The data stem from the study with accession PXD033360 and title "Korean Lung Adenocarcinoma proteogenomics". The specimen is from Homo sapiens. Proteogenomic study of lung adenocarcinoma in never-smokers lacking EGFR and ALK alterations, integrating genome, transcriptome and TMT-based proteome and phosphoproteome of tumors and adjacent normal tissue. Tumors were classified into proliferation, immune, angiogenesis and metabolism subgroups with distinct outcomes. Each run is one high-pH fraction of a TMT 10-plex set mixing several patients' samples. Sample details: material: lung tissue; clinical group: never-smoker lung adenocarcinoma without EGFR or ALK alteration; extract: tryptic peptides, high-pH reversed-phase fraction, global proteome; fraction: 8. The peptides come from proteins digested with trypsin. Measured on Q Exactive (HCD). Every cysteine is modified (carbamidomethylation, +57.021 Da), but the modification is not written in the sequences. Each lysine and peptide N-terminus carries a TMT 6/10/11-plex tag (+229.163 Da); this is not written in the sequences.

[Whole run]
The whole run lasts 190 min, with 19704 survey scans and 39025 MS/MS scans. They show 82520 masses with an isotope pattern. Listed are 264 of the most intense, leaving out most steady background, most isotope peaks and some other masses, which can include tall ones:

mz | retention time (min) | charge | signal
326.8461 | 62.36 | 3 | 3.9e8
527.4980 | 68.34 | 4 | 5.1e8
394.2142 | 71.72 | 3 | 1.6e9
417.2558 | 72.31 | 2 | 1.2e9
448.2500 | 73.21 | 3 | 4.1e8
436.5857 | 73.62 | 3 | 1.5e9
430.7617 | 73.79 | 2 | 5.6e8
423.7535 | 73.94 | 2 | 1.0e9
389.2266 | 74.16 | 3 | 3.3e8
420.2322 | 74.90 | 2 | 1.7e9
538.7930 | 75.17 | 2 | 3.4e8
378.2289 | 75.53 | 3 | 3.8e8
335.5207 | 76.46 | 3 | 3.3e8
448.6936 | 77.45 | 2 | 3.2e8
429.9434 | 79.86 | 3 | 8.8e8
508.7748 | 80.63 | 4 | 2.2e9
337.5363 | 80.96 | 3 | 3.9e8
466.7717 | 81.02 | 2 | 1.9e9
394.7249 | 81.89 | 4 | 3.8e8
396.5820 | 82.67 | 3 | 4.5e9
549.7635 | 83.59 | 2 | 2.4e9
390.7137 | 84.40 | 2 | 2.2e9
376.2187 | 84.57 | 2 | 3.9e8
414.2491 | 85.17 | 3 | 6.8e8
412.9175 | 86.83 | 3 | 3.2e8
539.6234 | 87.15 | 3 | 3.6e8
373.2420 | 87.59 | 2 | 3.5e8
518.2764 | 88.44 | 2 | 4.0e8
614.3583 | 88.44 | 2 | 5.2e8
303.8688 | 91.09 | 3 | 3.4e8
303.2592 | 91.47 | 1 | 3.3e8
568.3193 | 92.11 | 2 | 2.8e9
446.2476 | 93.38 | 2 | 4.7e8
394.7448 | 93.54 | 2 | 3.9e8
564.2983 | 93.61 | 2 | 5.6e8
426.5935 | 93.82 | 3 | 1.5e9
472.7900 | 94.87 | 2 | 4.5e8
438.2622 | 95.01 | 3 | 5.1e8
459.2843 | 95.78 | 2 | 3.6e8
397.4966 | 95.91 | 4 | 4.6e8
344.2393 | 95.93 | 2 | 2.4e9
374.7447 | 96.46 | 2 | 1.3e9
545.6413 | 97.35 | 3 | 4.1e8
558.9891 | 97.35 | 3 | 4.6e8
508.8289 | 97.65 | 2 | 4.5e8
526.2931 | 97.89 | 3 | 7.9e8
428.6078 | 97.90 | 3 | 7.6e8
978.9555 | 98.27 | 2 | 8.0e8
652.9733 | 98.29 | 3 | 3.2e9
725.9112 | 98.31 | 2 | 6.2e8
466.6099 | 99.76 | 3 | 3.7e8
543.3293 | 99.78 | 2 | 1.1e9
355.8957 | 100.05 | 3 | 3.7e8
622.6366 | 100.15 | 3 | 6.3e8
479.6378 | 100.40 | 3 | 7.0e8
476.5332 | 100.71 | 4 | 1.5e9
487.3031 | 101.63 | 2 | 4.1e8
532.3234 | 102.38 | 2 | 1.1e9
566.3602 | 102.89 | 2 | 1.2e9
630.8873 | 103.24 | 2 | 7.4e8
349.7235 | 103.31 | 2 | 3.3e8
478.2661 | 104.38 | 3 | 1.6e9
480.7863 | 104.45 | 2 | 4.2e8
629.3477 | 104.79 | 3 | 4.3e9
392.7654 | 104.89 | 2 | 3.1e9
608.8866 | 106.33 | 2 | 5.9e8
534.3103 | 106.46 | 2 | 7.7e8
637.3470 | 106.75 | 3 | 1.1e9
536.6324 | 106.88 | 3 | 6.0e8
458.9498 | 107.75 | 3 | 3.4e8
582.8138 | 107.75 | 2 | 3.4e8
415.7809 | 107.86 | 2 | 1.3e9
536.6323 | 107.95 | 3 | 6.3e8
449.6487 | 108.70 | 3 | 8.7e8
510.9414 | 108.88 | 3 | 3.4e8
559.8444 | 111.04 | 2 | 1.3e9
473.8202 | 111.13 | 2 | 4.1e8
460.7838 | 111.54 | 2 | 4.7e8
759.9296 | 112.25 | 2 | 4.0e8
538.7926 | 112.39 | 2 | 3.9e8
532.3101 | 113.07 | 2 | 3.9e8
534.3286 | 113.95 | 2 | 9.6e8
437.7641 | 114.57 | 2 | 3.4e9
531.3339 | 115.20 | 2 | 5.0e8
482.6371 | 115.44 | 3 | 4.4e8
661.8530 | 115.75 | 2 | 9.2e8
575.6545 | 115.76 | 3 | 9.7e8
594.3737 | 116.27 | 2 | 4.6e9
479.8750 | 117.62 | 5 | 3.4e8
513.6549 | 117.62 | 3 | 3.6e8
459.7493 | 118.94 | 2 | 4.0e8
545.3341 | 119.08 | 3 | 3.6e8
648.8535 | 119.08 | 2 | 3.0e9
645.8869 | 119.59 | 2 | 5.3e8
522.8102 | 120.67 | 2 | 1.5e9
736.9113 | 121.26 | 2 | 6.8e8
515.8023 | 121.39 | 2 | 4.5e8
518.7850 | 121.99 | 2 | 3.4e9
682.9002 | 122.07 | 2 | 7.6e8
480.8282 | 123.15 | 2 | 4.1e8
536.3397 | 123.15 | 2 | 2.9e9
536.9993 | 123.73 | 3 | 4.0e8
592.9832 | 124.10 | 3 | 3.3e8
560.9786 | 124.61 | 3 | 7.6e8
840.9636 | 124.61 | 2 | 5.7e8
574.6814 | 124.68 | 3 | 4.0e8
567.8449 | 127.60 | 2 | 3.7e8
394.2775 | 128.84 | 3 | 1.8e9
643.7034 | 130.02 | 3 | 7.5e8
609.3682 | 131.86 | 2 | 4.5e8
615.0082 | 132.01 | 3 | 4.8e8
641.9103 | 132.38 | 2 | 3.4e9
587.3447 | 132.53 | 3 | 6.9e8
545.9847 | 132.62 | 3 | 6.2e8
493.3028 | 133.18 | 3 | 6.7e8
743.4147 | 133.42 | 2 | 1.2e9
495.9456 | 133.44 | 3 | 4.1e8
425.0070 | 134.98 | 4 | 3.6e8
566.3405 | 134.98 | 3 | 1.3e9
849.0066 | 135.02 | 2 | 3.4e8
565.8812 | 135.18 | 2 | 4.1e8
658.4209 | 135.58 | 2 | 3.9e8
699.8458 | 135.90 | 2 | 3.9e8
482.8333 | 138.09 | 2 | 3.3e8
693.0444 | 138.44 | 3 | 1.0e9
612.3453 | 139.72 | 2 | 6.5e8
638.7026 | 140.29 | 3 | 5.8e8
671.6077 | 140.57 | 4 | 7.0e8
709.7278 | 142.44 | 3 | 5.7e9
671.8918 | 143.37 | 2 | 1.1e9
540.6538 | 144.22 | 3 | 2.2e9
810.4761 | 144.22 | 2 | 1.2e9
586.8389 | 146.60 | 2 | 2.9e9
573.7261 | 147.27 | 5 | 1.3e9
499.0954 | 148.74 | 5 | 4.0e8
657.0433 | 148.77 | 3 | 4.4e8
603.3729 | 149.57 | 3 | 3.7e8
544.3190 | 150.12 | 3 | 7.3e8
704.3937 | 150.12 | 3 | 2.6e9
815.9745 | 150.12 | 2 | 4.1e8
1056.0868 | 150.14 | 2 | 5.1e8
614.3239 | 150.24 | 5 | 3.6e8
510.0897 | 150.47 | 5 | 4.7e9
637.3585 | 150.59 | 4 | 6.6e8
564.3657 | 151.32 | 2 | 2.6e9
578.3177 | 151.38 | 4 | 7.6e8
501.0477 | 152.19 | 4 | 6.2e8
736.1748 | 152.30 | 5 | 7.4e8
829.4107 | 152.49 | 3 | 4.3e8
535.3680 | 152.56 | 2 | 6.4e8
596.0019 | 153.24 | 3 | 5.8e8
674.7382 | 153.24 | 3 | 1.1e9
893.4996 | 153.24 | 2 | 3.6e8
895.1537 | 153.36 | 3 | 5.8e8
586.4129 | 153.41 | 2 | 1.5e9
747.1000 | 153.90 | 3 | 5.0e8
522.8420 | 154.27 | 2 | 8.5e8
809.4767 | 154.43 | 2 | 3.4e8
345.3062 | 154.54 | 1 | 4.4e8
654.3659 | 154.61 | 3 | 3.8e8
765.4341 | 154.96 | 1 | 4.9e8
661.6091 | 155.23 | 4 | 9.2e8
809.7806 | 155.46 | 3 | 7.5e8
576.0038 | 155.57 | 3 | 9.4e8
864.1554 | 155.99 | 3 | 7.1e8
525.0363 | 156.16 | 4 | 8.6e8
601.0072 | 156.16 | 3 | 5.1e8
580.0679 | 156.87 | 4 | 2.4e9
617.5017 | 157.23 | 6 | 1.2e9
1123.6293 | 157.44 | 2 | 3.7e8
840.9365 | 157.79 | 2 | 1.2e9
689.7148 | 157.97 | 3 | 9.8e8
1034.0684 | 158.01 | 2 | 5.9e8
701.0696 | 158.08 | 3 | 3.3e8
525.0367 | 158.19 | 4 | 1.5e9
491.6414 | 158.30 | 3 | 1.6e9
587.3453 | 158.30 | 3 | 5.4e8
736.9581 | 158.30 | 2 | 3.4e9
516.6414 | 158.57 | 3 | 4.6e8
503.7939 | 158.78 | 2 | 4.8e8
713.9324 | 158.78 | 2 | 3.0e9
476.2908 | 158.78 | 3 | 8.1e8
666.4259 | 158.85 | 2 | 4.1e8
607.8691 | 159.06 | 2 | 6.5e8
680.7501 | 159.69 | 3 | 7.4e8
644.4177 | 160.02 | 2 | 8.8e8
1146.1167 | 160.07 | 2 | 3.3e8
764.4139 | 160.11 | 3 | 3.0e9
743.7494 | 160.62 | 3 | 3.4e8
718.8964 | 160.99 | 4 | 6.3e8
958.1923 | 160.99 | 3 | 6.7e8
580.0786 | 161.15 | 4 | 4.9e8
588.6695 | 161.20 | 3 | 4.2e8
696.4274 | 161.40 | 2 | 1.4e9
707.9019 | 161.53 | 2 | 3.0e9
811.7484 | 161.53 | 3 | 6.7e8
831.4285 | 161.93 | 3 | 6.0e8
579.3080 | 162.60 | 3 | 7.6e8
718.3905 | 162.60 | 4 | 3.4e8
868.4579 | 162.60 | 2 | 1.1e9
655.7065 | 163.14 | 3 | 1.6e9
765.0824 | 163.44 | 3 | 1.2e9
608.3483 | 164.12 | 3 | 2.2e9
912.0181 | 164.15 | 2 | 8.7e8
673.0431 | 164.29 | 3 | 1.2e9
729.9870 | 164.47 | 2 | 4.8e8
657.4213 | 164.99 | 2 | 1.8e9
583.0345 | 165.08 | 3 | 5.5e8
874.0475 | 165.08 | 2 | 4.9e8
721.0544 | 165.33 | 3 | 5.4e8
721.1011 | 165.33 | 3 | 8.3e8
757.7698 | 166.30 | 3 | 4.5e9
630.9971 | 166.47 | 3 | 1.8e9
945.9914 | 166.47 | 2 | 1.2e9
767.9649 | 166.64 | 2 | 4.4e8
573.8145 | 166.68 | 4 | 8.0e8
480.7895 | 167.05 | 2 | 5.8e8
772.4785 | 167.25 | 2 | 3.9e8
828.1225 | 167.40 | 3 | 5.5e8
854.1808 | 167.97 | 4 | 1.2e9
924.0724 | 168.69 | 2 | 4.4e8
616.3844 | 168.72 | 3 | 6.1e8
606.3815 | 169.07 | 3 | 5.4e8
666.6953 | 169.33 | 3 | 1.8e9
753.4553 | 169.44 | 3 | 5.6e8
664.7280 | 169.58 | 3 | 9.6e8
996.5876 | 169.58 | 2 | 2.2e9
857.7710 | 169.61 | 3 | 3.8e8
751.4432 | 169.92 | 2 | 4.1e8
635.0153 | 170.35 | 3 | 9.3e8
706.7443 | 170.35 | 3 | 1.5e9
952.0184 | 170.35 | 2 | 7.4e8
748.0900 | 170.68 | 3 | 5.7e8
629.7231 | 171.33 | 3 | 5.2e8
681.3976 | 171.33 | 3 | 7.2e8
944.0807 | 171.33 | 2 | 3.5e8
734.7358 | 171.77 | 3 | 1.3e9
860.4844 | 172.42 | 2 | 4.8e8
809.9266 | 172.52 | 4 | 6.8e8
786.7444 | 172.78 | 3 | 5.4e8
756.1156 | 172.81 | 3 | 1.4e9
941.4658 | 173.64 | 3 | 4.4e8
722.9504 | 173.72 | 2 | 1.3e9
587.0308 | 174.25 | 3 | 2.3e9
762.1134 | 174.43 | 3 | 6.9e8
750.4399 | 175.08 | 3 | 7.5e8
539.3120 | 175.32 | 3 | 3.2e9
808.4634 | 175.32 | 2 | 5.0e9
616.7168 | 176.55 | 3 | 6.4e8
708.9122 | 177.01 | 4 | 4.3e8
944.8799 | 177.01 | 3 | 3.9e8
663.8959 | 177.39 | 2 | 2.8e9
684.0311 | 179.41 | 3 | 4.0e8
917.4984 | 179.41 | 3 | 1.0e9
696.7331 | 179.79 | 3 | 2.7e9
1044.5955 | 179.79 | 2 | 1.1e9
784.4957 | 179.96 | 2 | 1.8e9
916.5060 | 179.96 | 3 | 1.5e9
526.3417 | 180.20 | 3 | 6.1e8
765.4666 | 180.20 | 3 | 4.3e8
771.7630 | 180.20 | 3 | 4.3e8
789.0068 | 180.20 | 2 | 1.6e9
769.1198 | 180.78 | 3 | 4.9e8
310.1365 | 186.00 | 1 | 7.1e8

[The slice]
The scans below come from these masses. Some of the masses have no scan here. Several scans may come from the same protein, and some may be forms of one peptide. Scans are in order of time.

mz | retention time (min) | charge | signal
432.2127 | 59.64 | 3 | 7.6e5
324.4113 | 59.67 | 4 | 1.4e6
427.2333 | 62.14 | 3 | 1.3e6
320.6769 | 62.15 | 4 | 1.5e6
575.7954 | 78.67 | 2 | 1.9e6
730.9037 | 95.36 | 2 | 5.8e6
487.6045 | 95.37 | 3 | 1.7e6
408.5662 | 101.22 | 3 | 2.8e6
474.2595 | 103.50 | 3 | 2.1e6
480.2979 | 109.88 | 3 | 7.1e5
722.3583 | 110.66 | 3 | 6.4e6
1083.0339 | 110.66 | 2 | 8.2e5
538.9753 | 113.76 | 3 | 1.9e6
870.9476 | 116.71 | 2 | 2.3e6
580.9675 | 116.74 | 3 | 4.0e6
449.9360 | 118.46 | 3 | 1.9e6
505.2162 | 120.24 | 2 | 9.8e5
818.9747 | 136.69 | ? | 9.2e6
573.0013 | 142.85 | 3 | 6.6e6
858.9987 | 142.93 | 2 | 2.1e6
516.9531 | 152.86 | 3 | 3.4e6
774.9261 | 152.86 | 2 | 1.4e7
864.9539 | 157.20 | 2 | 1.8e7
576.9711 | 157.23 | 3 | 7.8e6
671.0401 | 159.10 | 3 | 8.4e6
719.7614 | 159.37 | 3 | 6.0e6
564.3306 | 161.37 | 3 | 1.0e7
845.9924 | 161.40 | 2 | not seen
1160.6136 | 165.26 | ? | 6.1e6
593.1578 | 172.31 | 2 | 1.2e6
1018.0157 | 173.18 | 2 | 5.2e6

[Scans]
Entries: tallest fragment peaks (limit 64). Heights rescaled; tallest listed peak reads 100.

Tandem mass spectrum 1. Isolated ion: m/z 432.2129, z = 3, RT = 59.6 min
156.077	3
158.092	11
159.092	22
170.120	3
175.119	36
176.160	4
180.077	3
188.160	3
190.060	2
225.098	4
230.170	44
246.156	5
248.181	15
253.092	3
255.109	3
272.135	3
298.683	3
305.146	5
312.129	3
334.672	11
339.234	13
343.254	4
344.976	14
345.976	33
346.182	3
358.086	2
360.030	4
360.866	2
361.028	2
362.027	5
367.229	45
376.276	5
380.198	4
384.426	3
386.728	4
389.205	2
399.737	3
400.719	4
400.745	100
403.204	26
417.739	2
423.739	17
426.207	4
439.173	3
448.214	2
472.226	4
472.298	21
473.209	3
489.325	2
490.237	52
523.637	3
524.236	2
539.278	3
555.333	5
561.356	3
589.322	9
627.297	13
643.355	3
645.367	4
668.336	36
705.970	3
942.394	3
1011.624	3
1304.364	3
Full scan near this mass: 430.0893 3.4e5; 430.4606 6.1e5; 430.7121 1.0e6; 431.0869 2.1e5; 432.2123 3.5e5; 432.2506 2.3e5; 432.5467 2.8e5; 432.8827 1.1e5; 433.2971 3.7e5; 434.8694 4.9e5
Match: HWDHSGGNR (firm)
Fragment matches: 175.12 is y1+ | 346.18 is y3+ | 403.20 is y4+ | 490.24 is y5+ | 627.30 is y6+ | 367.23 is b1+ | 668.34 is b3+ | 334.67 is b3++ | 158.09 is y1-NH3+ | 272.14 is y2-NH3+ | 472.23 is y5-H2O+ | 473.21 is y5-NH3+ | 305.15 is y6-H2O++ | 339.23 is a1+ | 426.21 is parent-H2O+++ | 225.10 is int. HS | 253.09 is int. DH | 439.17 is int. WDH | 159.09 is Imm-W | 230.17 is whole tag

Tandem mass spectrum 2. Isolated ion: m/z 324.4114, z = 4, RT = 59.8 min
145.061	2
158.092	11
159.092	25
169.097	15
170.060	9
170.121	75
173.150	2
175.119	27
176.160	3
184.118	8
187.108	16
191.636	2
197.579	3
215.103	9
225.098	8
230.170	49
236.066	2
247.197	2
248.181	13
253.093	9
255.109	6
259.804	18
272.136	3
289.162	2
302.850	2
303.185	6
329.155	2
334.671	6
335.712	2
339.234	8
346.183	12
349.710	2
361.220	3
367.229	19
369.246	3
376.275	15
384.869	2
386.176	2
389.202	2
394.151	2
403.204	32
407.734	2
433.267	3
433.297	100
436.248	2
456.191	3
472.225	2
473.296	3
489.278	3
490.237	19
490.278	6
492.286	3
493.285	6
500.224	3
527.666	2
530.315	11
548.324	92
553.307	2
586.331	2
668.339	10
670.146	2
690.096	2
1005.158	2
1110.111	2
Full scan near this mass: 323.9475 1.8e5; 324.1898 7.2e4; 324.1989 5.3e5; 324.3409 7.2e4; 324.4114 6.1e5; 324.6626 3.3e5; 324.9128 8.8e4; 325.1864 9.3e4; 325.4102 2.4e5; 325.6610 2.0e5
Same neutral mass as scan 1, at another charge and at about the same time. Shared peaks include that scan's b1+, b3+, b3++, y1+, y3+, y4+ and y5+.
Match: HWDHSGGNR (firm)
Fragment matches: 175.12 is y1+ | 289.16 is y2+ | 346.18 is y3+ | 403.20 is y4+ | 490.24 is y5+ | 367.23 is b1+ | 184.12 is b1++ | 553.31 is b2+ | 668.34 is b3+ | 334.67 is b3++ | 158.09 is y1-NH3+ | 272.14 is y2-NH3+ | 329.16 is y3-NH3+ | 386.18 is y4-NH3+ | 472.23 is y5-H2O+ | 456.19 is y8-NH3++ | 339.23 is a1+ | 159.09 is Imm-W | 230.17 is whole tag

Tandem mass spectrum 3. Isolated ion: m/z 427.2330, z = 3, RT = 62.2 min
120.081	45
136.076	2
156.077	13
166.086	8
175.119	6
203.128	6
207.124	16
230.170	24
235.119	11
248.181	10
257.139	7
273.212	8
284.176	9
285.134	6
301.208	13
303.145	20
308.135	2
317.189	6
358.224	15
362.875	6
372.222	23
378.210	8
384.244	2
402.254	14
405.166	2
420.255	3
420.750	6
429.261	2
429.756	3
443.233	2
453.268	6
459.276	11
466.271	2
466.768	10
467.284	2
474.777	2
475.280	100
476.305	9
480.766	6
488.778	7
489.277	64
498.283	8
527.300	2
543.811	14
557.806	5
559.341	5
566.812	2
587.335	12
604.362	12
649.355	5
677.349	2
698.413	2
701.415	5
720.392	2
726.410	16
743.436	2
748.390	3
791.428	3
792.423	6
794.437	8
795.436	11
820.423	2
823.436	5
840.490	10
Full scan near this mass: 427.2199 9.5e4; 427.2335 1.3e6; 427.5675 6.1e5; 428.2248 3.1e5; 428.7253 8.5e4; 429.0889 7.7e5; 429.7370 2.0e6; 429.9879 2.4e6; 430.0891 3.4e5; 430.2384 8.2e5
Match: ATGQRPHHF (firm)
Fragment matches: 166.09 is y1+ | 303.15 is y2+ | 301.21 is b1+ | 402.25 is b2+ | 459.28 is b3+ | 587.34 is b4+ | 743.44 is b5+ | 372.22 is b5++ | 840.49 is b6+ | 420.75 is b6++ | 489.28 is b7++ | 557.81 is b8++ | 285.13 is y2-H2O+ | 384.24 is b2-H2O+ | 726.41 is b5-NH3+ | 480.77 is b7-NH3++ | 273.21 is a1+ | 559.34 is a4+ | 207.12 is int. PH-CO | 235.12 is int. PH | 443.23 is int. TGQR | 120.08 is Imm-F | 230.17 is whole tag

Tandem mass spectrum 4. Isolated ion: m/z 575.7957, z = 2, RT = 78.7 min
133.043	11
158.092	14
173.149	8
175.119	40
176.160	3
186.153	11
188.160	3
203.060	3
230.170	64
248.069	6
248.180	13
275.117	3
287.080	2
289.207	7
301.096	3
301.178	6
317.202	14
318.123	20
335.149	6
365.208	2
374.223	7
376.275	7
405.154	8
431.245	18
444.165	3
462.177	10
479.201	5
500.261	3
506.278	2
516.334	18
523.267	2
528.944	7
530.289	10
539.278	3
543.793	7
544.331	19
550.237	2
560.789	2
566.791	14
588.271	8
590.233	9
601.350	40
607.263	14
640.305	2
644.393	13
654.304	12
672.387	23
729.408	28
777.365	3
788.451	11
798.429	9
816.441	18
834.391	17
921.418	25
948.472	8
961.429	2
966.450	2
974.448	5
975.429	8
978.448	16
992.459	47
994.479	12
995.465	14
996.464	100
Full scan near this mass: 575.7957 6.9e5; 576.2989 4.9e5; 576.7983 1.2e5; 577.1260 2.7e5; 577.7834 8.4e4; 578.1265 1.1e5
Match: SGGLGAGSCR (firm)
Fragment matches: 175.12 is y1+ | 335.15 is y2+ | 479.20 is y4+ | 550.24 is y5+ | 607.26 is y6+ | 777.37 is y8+ | 834.39 is y9+ | 317.20 is b1+ | 374.22 is b2+ | 431.25 is b3+ | 544.33 is b4+ | 601.35 is b5+ | 672.39 is b6+ | 729.41 is b7+ | 816.44 is b8+ | 158.09 is y1-NH3+ | 318.12 is y2-NH3+ | 405.15 is y3-NH3+ | 462.18 is y4-NH3+ | 590.23 is y6-NH3+ | 798.43 is b8-H2O+ | 289.21 is a1+ | 516.33 is a4+ | 644.39 is a6+ | 788.45 is a8+ | 566.79 is parent-H2O++ | 248.07 is int. SC | 133.04 is Imm-C(cam) | 230.17 is whole tag

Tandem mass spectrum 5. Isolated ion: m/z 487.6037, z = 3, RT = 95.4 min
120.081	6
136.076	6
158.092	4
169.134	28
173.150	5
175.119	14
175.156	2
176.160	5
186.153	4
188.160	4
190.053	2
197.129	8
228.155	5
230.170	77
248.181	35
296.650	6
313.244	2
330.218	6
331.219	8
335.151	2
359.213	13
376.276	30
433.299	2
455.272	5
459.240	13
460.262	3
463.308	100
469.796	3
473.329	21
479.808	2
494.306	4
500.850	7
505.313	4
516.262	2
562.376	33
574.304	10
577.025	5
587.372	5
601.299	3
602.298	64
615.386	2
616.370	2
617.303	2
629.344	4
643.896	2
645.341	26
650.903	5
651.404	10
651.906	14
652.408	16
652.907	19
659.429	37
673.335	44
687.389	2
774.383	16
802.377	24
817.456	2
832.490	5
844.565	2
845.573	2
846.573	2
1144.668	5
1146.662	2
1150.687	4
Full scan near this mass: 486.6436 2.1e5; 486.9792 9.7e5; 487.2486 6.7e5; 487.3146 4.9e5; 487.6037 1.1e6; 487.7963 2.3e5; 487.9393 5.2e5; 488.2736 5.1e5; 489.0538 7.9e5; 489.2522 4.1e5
Match: EENAEPVSK (firm)
Fragment matches: 376.28 is y1+ | 463.31 is y2+ | 562.38 is y3+ | 659.43 is y4+ | 330.22 is y4++ | 359.21 is b1+ | 602.30 is b3+ | 673.34 is b4+ | 802.38 is b5+ | 331.22 is a1+ | 460.26 is a2+ | 574.30 is a3+ | 645.34 is a4+ | 774.38 is a5+ | 169.13 is int. PV-CO | 197.13 is int. PV | 230.17 is whole tag

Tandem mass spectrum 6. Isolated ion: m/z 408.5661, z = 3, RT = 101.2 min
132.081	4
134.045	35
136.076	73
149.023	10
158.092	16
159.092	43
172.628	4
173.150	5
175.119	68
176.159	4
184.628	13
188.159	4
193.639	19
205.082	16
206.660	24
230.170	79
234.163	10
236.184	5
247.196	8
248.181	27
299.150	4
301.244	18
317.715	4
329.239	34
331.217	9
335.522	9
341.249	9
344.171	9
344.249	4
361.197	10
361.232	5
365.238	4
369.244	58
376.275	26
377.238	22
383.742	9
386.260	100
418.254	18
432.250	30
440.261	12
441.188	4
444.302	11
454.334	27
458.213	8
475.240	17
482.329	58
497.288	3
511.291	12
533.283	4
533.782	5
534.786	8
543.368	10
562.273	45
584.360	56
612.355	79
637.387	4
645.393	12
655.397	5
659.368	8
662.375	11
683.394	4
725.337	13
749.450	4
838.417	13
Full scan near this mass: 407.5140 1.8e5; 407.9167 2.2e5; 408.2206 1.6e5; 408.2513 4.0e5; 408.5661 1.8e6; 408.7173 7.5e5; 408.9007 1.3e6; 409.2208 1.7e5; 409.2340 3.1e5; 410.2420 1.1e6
Match: RLYSNWR (firm)
Fragment matches: 175.12 is y1+ | 361.20 is y2+ | 475.24 is y3+ | 562.27 is y4+ | 725.34 is y5+ | 838.42 is y6+ | 193.64 is b1++ | 749.45 is b4+ | 432.25 is b5++ | 158.09 is y1-NH3+ | 344.17 is y2-NH3+ | 458.21 is y3-NH3+ | 482.33 is b2-NH3+ | 645.39 is b3-NH3+ | 136.08 is Imm-Y | 159.09 is Imm-W | 230.17 is whole tag

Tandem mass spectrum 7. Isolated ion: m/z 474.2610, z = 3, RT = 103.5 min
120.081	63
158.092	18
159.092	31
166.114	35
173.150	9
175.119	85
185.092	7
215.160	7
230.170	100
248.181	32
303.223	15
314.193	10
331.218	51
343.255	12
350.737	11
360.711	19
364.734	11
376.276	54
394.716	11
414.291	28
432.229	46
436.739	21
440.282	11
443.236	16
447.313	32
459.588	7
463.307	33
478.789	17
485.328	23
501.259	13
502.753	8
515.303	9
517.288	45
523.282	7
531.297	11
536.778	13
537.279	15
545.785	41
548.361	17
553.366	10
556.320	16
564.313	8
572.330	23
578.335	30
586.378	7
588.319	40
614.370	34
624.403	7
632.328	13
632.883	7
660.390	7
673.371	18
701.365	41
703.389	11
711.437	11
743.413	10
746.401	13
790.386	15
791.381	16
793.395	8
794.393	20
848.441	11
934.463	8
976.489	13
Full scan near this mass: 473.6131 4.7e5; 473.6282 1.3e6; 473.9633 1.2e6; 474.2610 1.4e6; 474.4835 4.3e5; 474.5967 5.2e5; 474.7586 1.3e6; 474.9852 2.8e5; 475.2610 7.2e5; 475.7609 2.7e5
Match: TPSGEFLERR (firm)
Fragment matches: 175.12 is y1+ | 166.11 is y2++ | 360.71 is y5++ | 545.79 is y9++ | 331.22 is b1+ | 515.30 is b3+ | 572.33 is b4+ | 701.37 is b5+ | 848.44 is b6+ | 158.09 is y1-NH3+ | 314.19 is y2-NH3+ | 443.24 is y3-NH3+ | 556.32 is y4-NH3+ | 703.39 is y5-NH3+ | 976.49 is y8-NH3+ | 536.78 is y9-H2O++ | 303.22 is a1+ | 673.37 is a5+ | 120.08 is Imm-F | 230.17 is whole tag | 537.28 is y9-H2O++ iso1

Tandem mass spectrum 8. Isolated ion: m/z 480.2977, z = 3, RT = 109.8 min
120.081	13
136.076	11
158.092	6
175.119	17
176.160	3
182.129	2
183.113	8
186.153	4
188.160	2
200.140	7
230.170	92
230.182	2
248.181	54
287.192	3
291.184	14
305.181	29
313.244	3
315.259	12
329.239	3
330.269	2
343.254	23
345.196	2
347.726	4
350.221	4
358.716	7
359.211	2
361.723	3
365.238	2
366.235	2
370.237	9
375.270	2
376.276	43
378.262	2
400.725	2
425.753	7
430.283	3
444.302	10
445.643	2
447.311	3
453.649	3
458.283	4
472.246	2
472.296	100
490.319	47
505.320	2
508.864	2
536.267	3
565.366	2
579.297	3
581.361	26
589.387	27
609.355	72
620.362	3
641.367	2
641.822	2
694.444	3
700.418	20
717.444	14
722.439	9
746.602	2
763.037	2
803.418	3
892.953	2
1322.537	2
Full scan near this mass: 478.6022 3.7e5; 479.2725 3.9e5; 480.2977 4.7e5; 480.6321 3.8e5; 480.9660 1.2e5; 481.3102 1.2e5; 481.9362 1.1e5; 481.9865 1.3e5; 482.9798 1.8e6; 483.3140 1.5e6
Match: IEHIQVNK (firm)
Fragment matches: 376.28 is y1+ | 490.32 is y2+ | 589.39 is y3+ | 717.44 is y4+ | 343.25 is b1+ | 472.30 is b2+ | 609.36 is b3+ | 305.18 is b3++ | 722.44 is b4+ | 361.72 is b4++ | 425.75 is b5++ | 700.42 is y4-NH3+ | 315.26 is a1+ | 444.30 is a2+ | 581.36 is a3+ | 694.44 is a4+ | 230.17 is whole tag

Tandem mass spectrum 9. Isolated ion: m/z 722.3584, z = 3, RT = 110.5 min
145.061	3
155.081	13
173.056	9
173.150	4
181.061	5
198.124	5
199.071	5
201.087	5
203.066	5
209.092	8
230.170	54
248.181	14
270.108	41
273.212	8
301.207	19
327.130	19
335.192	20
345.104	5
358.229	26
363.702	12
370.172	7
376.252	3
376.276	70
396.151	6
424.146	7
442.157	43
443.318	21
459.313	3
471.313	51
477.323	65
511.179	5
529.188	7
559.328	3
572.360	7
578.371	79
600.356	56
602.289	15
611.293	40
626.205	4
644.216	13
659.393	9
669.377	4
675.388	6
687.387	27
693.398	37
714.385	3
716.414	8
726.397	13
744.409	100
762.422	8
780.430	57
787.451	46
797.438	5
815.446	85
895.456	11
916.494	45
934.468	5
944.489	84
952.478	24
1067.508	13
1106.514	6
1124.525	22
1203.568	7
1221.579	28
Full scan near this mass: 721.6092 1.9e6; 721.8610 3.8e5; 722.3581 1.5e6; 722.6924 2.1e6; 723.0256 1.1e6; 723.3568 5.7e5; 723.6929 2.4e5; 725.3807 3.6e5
Match: AGLESGAEPGDGDSDTTK (firm)
Fragment matches: 376.28 is y1+ | 477.32 is y2+ | 578.37 is y3+ | 693.40 is y4+ | 780.43 is y5+ | 895.46 is y6+ | 952.48 is y7+ | 1067.51 is y8+ | 1124.53 is y9+ | 1221.58 is y10+ | 611.29 is y10++ | 301.21 is b1+ | 358.23 is b2+ | 471.31 is b3+ | 600.36 is b4+ | 687.39 is b5+ | 744.41 is b6+ | 815.45 is b7+ | 944.49 is b8+ | 459.31 is y2-H2O+ | 675.39 is y4-H2O+ | 762.42 is y5-H2O+ | 934.47 is y7-H2O+ | 1106.51 is y9-H2O+ | 1203.57 is y10-H2O+ | 602.29 is y10-H2O++ | 669.38 is b5-H2O+ | 726.40 is b6-H2O+ | 797.44 is b7-H2O+ | 273.21 is a1+ | 443.32 is a3+ | 572.36 is a4+ | 659.39 is a5+ | 716.41 is a6+ | 787.45 is a7+ | 916.49 is a8+ | 145.06 is int. SG | 155.08 is int. PG | 173.06 is int. GD | 201.09 is int. AE | 203.07 is int. DS | 270.11 is int. PGD | 327.13 is int. PGDG | 345.10 is int. GDGD | 442.16 is int. PGDGD | 529.19 is int. PGDGDS | 230.17 is whole tag

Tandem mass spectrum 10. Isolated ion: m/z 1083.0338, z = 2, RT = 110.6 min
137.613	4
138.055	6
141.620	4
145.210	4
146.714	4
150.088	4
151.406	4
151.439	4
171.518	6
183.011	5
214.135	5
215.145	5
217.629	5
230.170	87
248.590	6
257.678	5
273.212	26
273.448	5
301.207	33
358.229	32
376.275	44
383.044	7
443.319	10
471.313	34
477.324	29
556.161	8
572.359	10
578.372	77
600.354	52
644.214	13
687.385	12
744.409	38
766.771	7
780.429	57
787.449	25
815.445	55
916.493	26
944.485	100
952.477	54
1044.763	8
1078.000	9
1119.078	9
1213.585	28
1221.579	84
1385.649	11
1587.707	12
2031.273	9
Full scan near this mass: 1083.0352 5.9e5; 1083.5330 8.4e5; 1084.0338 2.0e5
The same neutral mass as scan 9, in a different charge state and at about the same time. Shared peaks include scan 9's b7+, b8+, y1+, y2+, y3+, y5+, y7+ and y10+.
Match: AGLESGAEPGDGDSDTTK (firm)
Fragment matches: 376.28 is y1+ | 477.32 is y2+ | 578.37 is y3+ | 780.43 is y5+ | 952.48 is y7+ | 1221.58 is y10+ | 301.21 is b1+ | 358.23 is b2+ | 471.31 is b3+ | 600.35 is b4+ | 687.39 is b5+ | 744.41 is b6+ | 815.45 is b7+ | 944.49 is b8+ | 1213.59 is b11+ | 1385.65 is b13+ | 1587.71 is b15+ | 273.21 is a1+ | 443.32 is a3+ | 572.36 is a4+ | 787.45 is a7+ | 916.49 is a8+ | 230.17 is whole tag

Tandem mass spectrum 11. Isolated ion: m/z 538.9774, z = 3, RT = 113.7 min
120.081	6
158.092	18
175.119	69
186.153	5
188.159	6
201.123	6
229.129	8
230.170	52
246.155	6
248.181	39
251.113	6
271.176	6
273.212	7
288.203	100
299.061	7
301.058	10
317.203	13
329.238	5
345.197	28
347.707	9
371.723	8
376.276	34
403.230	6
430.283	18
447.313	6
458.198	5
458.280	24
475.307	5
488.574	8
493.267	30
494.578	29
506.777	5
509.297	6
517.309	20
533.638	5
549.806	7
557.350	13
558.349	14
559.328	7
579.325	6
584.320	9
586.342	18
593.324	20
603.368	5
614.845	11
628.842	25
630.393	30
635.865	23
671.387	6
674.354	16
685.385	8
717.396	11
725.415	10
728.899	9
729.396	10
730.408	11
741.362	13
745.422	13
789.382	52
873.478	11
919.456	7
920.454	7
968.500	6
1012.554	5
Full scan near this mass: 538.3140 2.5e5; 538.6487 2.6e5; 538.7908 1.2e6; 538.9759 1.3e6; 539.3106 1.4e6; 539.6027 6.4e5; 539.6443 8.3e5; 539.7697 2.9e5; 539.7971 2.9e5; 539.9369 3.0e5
Match: DIQRQDLSAIAR (firm)
Fragment matches: 175.12 is y1+ | 246.16 is y2+ | 517.31 is y5+ | 630.39 is y6+ | 745.42 is y7+ | 873.48 is y8+ | 579.33 is y10++ | 635.87 is y11++ | 345.20 is b1+ | 458.28 is b2+ | 586.34 is b3+ | 371.72 is b4++ | 493.27 is b6++ | 549.81 is b7++ | 593.32 is b8++ | 628.84 is b9++ | 685.39 is b10++ | 158.09 is y1-NH3+ | 229.13 is y2-NH3+ | 1012.55 is y9-NH3+ | 506.78 is y9-NH3++ | 725.42 is b4-NH3+ | 968.50 is b6-NH3+ | 584.32 is b8-H2O++ | 317.20 is a1+ | 558.35 is a3+ | 201.12 is int. LS | 230.17 is whole tag

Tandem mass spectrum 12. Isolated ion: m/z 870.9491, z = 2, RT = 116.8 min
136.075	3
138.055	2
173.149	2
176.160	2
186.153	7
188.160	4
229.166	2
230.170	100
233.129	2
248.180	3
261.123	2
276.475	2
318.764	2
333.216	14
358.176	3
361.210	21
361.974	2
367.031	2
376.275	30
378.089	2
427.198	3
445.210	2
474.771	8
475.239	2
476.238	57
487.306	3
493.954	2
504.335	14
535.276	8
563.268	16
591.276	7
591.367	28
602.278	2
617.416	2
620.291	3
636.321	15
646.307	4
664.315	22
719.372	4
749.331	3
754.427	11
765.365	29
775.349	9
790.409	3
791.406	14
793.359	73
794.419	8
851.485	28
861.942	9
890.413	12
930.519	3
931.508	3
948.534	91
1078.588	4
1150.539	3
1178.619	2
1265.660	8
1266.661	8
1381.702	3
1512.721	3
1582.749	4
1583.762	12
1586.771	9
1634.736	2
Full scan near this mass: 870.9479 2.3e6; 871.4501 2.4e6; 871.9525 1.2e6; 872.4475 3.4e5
Match: MDSTEPPYSQK (firm)
Fragment matches: 376.28 is y1+ | 504.34 is y2+ | 591.37 is y3+ | 754.43 is y4+ | 851.49 is y5+ | 948.53 is y6+ | 474.77 is y6++ | 1178.62 is y8+ | 1265.66 is y9+ | 361.21 is b1+ | 476.24 is b2+ | 563.27 is b3+ | 664.32 is b4+ | 793.36 is b5+ | 890.41 is b6+ | 1150.54 is b8+ | 487.31 is y2-NH3+ | 930.52 is y6-H2O+ | 931.51 is y6-NH3+ | 646.31 is b4-H2O+ | 775.35 is b5-H2O+ | 333.22 is a1+ | 535.28 is a3+ | 636.32 is a4+ | 765.37 is a5+ | 861.94 is parent-H2O++ | 233.13 is int. PY-CO | 261.12 is int. PY | 358.18 is int. PPY | 445.21 is int. PPYS | 136.08 is Imm-Y | 230.17 is whole tag | 1266.66 is y9+ iso1

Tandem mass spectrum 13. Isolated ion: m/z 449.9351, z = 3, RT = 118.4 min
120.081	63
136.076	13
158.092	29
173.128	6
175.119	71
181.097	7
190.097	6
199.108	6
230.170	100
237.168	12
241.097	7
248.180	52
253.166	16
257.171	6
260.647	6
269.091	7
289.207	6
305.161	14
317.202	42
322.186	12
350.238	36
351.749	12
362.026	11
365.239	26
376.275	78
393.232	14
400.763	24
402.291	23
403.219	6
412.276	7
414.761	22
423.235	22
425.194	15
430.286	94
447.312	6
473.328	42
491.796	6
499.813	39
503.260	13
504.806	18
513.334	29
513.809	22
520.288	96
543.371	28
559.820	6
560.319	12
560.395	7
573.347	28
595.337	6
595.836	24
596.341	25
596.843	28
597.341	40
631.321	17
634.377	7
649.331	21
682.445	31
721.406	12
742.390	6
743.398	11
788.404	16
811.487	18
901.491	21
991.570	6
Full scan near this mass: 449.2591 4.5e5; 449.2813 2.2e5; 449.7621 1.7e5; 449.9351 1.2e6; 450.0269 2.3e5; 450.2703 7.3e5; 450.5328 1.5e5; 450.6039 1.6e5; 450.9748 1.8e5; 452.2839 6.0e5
Match: SILREPTFR (firm)
Fragment matches: 175.12 is y1+ | 322.19 is y2+ | 423.24 is y3+ | 520.29 is y4+ | 260.65 is y4++ | 649.33 is y5+ | 403.22 is y6++ | 317.20 is b1+ | 430.29 is b2+ | 543.37 is b3+ | 350.24 is b4++ | 414.76 is b5++ | 513.81 is b7++ | 158.09 is y1-NH3+ | 305.16 is y2-NH3+ | 503.26 is y4-NH3+ | 631.32 is y5-H2O+ | 788.40 is y6-NH3+ | 901.49 is y7-NH3+ | 412.28 is b2-H2O+ | 682.45 is b4-NH3+ | 811.49 is b5-NH3+ | 504.81 is b7-H2O++ | 289.21 is a1+ | 402.29 is a2+ | 181.10 is int. PT-H2O | 199.11 is int. PT | 120.08 is Imm-F | 230.17 is whole tag

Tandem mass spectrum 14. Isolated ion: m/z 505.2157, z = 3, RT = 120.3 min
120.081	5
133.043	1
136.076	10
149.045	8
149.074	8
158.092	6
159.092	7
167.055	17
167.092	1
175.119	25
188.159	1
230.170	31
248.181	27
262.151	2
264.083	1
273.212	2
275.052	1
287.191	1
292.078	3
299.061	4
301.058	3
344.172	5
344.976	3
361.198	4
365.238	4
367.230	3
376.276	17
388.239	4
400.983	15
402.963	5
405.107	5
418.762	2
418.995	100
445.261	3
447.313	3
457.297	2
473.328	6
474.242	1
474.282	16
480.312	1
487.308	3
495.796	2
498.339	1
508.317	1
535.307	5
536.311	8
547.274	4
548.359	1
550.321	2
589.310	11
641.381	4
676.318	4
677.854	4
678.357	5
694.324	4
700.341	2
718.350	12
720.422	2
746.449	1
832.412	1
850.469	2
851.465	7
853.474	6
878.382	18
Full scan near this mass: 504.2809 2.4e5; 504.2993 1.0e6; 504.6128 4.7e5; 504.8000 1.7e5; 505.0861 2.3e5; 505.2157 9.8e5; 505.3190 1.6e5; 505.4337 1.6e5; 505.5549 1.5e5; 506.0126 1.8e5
Match: no peptide assigned

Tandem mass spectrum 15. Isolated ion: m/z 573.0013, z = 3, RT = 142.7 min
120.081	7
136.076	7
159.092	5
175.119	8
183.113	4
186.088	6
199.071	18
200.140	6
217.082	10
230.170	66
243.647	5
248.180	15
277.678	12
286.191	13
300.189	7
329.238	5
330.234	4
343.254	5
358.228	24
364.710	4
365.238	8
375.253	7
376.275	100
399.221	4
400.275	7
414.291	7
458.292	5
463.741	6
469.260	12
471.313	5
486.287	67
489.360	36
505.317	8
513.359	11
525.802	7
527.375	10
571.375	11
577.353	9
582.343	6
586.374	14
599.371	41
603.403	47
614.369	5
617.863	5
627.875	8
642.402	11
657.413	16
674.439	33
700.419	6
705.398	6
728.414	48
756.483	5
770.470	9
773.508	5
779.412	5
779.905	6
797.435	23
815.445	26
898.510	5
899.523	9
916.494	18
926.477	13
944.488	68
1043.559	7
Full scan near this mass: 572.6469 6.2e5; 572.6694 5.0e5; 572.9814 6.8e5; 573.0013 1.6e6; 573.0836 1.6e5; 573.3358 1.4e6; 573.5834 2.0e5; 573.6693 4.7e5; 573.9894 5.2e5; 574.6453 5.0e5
Match: QQIESEVANLK (firm)
Fragment matches: 376.28 is y1+ | 489.36 is y2+ | 603.40 is y3+ | 674.44 is y4+ | 773.51 is y5+ | 358.23 is b1+ | 486.29 is b2+ | 599.37 is b3+ | 728.41 is b4+ | 815.45 is b5+ | 944.49 is b6+ | 1043.56 is b7+ | 586.37 is y3-NH3+ | 657.41 is y4-NH3+ | 756.48 is y5-NH3+ | 469.26 is b2-NH3+ | 582.34 is b3-NH3+ | 797.44 is b5-H2O+ | 926.48 is b6-H2O+ | 330.23 is a1+ | 458.29 is a2+ | 571.38 is a3+ | 700.42 is a4+ | 916.49 is a6+ | 186.09 is int. AN | 199.07 is int. ES-H2O | 217.08 is int. ES | 230.17 is whole tag

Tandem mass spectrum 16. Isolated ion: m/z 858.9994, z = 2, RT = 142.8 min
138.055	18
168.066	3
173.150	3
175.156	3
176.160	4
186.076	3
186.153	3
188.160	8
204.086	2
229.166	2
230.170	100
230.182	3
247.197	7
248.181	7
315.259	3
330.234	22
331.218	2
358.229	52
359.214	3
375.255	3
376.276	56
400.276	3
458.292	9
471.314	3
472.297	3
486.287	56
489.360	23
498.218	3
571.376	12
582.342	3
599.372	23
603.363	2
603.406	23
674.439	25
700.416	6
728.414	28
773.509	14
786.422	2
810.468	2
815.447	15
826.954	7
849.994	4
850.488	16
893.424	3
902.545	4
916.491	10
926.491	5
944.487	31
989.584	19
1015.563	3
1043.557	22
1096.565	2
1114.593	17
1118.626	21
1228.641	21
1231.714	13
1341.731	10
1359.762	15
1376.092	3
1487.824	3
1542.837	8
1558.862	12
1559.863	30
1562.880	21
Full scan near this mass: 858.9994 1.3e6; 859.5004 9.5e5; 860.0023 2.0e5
The same neutral mass as scan 15, at another charge and at about the same time. The peaks in common include scan 15's b5+, b6+, b7+, y1+, y2+, y3+, y4+ and y5+.
Match: QQIESEVANLK (firm)
Fragment matches: 376.28 is y1+ | 489.36 is y2+ | 603.41 is y3+ | 674.44 is y4+ | 773.51 is y5+ | 902.55 is y6+ | 989.58 is y7+ | 1118.63 is y8+ | 1231.71 is y9+ | 1359.76 is y10+ | 358.23 is b1+ | 486.29 is b2+ | 599.37 is b3+ | 728.41 is b4+ | 815.45 is b5+ | 944.49 is b6+ | 1043.56 is b7+ | 1114.59 is b8+ | 1228.64 is b9+ | 1341.73 is b10+ | 582.34 is b3-NH3+ | 330.23 is a1+ | 458.29 is a2+ | 571.38 is a3+ | 700.42 is a4+ | 916.49 is a6+ | 1015.56 is a7+ | 849.99 is parent-H2O++ | 850.49 is parent-NH3++ | 230.17 is whole tag

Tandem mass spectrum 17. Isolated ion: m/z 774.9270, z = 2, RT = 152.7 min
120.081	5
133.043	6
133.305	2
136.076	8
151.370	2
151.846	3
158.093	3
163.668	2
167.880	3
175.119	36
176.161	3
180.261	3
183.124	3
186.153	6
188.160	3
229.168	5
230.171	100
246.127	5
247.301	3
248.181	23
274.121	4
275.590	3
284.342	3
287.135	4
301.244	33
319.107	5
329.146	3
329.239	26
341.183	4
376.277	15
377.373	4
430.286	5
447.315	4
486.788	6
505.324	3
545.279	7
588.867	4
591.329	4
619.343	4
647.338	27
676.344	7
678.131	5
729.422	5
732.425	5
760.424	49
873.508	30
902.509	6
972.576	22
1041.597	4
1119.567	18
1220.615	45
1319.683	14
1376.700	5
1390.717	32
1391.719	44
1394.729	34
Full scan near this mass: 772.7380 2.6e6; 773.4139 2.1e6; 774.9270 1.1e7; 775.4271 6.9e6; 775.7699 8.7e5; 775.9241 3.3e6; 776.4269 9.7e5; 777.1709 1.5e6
Match: VTGCLIVCIER (firm)
Fragment matches: 175.12 is y1+ | 676.34 is y5+ | 902.51 is y7+ | 1119.57 is y9+ | 1220.62 is y10+ | 329.24 is b1+ | 430.29 is b2+ | 647.34 is b4+ | 760.42 is b5+ | 873.51 is b6+ | 972.58 is b7+ | 158.09 is y1-NH3+ | 287.14 is y2-NH3+ | 301.24 is a1+ | 619.34 is a4+ | 732.43 is a5+ | 246.13 is int. CL-CO | 274.12 is int. CL | 319.11 is int. TGC | 133.04 is Imm-C(cam) | 230.17 is whole tag

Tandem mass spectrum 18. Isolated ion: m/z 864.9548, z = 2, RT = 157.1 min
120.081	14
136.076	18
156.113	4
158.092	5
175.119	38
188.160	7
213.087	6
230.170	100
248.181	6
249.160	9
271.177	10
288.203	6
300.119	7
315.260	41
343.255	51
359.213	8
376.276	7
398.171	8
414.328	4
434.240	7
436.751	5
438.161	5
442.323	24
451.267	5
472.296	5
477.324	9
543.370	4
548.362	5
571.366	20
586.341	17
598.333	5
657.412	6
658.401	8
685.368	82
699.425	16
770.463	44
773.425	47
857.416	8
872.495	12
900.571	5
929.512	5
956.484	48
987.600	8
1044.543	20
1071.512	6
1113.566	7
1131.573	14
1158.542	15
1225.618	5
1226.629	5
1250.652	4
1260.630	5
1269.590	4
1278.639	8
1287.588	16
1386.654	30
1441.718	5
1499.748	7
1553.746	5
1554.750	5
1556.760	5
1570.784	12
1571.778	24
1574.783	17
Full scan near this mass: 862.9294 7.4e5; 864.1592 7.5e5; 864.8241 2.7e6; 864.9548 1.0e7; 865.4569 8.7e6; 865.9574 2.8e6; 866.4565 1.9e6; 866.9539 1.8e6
Match: IVESDVGDSFYIR (firm)
Fragment matches: 175.12 is y1+ | 288.20 is y2+ | 451.27 is y3+ | 598.33 is y4+ | 685.37 is y5+ | 857.42 is y7+ | 956.48 is y8+ | 1071.51 is y9+ | 1158.54 is y10+ | 1287.59 is y11+ | 1386.65 is y12+ | 343.26 is b1+ | 442.32 is b2+ | 571.37 is b3+ | 658.40 is b4+ | 773.43 is b5+ | 872.50 is b6+ | 929.51 is b7+ | 1044.54 is b8+ | 1131.57 is b9+ | 1278.64 is b10+ | 1441.72 is b11+ | 158.09 is y1-NH3+ | 271.18 is y2-NH3+ | 434.24 is y3-NH3+ | 1113.57 is b9-H2O+ | 1260.63 is b10-H2O+ | 315.26 is a1+ | 414.33 is a2+ | 543.37 is a3+ | 1250.65 is a10+ | 398.17 is int. SFY | 120.08 is Imm-F | 136.08 is Imm-Y | 230.17 is whole tag

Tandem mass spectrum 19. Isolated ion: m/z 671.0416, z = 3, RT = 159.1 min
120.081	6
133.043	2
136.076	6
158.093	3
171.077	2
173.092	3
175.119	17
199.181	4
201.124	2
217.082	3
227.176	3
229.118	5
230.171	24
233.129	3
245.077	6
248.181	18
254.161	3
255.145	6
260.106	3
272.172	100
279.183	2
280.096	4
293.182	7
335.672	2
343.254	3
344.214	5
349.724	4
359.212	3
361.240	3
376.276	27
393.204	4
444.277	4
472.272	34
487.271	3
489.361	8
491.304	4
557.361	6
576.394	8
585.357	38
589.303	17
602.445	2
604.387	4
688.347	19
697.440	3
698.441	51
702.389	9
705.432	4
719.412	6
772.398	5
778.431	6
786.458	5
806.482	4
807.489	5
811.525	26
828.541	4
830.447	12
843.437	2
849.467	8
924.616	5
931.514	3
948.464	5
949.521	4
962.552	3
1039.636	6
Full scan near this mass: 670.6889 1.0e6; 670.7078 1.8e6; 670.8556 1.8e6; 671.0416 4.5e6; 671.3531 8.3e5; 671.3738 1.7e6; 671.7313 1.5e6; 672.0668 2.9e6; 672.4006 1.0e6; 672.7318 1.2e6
Match: NQILIIDEATANVDPR (firm)
Fragment matches: 175.12 is y1+ | 272.17 is y2+ | 772.40 is y7+ | 843.44 is y8+ | 344.21 is b1+ | 472.27 is b2+ | 585.36 is b3+ | 698.44 is b4+ | 811.53 is b5+ | 924.62 is b6+ | 1039.64 is b7+ | 158.09 is y1-NH3+ | 254.16 is y2-H2O+ | 255.15 is y2-NH3+ | 444.28 is a2+ | 557.36 is a3+ | 173.09 is int. AT | 199.18 is int. IL-CO | 201.12 is int. ID-CO | 217.08 is int. DE-CO | 227.18 is int. IL | 229.12 is int. ID | 245.08 is int. DE | 230.17 is whole tag

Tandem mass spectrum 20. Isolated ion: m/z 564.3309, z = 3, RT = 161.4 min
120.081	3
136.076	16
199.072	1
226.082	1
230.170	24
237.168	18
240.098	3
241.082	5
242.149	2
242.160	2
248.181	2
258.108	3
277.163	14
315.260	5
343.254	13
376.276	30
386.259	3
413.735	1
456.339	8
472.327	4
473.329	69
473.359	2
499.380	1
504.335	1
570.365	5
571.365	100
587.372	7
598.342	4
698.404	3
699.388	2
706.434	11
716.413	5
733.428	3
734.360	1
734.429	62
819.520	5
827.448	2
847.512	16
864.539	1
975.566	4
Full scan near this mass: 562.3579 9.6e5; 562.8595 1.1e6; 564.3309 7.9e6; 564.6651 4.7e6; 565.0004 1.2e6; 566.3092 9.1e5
Match: LLDYLQENPK (firm)
Fragment matches: 376.28 is y1+ | 473.33 is y2+ | 237.17 is y2++ | 587.37 is y3+ | 716.41 is y4+ | 343.25 is b1+ | 456.34 is b2+ | 571.37 is b3+ | 734.43 is b4+ | 847.51 is b5+ | 975.57 is b6+ | 698.40 is y4-H2O+ | 699.39 is y4-NH3+ | 827.45 is y5-NH3+ | 413.74 is y5-H2O++ | 315.26 is a1+ | 706.43 is a4+ | 819.52 is a5+ | 240.10 is int. QE-H2O | 242.15 is int. LQ | 258.11 is int. QE | 136.08 is Imm-Y | 230.17 is whole tag

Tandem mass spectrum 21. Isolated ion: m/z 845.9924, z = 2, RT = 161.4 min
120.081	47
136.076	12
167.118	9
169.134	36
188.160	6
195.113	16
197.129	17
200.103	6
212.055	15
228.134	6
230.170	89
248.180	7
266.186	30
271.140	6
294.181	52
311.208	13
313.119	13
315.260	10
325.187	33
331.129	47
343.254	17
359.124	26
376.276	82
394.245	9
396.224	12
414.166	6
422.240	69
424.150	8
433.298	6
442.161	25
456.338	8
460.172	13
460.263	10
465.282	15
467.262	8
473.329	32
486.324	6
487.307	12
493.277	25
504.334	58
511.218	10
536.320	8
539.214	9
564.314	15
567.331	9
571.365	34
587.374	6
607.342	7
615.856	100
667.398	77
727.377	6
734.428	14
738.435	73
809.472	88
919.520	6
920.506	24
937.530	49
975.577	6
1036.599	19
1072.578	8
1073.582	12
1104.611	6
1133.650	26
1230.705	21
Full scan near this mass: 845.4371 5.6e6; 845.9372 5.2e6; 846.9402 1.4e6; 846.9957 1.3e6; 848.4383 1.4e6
The same neutral mass as scan 20, at another charge and at about the same time. Shared peaks include that scan's b1+, b2+, b3+, b4+, b6+, y1+, y2+ and y3+.
Match: LLDYLQENPK (good)
Fragment matches: 376.28 is y1+ | 473.33 is y2+ | 587.37 is y3+ | 343.25 is b1+ | 456.34 is b2+ | 571.37 is b3+ | 734.43 is b4+ | 975.58 is b6+ | 1104.61 is b7+ | 315.26 is a1+ | 136.08 is Imm-Y | 230.17 is whole tag

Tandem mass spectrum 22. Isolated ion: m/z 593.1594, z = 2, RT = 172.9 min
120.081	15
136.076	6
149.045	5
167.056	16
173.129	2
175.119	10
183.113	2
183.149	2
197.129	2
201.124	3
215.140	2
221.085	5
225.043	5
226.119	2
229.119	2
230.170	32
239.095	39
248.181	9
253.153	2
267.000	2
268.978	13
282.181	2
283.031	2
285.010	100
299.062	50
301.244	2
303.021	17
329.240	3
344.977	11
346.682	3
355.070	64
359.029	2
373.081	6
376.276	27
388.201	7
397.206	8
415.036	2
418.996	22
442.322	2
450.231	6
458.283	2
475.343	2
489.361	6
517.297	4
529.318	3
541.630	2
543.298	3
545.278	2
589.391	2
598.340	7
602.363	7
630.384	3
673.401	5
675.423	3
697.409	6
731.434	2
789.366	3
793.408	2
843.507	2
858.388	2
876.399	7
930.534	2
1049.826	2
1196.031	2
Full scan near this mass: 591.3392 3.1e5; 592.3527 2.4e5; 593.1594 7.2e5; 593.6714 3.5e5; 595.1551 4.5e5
Match: no peptide assigned

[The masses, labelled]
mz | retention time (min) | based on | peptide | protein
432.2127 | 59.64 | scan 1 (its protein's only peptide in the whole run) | HWDHSGGNR | PNKD (rests on one peptide)
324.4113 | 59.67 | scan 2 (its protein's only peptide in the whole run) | HWDHSGGNR | PNKD (rests on one peptide)
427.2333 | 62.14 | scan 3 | ATGQRPHHF | WARS1
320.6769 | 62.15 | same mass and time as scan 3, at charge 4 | ATGQRPHHF | WARS1
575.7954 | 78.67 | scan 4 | SGGLGAGSCR | KRT17 (or a close relative), a contaminant
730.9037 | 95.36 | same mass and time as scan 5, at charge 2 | EENAEPVSK | FAF1
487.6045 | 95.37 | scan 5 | EENAEPVSK | FAF1
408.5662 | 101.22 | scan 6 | RLYSNWR | SUPT16H
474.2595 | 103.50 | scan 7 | TPSGEFLERR | FAF1
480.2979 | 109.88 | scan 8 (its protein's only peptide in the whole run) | IEHIQVNK | RPL17 (rests on one peptide)
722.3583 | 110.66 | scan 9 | AGLESGAEPGDGDSDTTK | DKC1
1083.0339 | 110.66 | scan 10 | AGLESGAEPGDGDSDTTK | DKC1
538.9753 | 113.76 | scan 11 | DIQRQDLSAIAR | COPS7A
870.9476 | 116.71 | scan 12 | MDSTEPPYSQK | EEF1A1 (or a close relative)
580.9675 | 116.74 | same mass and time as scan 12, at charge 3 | MDSTEPPYSQK | EEF1A1 (or a close relative)
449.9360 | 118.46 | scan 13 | SILREPTFR | KMT2A (or a close relative)
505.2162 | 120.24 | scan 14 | no label | -
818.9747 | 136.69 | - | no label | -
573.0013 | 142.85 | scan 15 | QQIESEVANLK | COPS7A
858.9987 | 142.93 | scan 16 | QQIESEVANLK | COPS7A
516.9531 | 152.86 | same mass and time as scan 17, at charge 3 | VTGCLIVCIER | DKC1
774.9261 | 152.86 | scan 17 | VTGCLIVCIER | DKC1
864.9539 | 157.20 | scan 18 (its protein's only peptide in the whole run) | IVESDVGDSFYIR | TJP1 (rests on one peptide)
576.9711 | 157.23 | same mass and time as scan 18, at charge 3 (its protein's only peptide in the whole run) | IVESDVGDSFYIR | TJP1 (rests on one peptide)
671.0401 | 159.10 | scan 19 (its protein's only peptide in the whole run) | NQILIIDEATANVDPR | ABCC4 (rests on one peptide)
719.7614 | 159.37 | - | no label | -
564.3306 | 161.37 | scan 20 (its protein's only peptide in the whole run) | LLDYLQENPK | BCL10 (rests on one peptide)
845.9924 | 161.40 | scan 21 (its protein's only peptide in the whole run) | LLDYLQENPK | BCL10 (rests on one peptide)
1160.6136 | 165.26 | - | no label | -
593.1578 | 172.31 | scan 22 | no label | -
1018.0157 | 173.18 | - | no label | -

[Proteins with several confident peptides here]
- Scans 5 and 7: 2 peptides of FAS-associated factor 1 (FAF1, Q9UNN5). These scans cover residues 567-575 and 580-589 of its 650 residues.
- Scans 9, 10 and 17: 2 peptides of H/ACA ribonucleoprotein complex subunit DKC1 (DKC1, O60832). These scans cover residues 128-138 and 481-498 of its 514 residues.
- Scans 11, 15 and 16: 2 peptides of COP9 signalosome complex subunit 7a (COPS7A, Q9UBW8). These scans cover residues 161-172 and 207-217 of its 275 residues.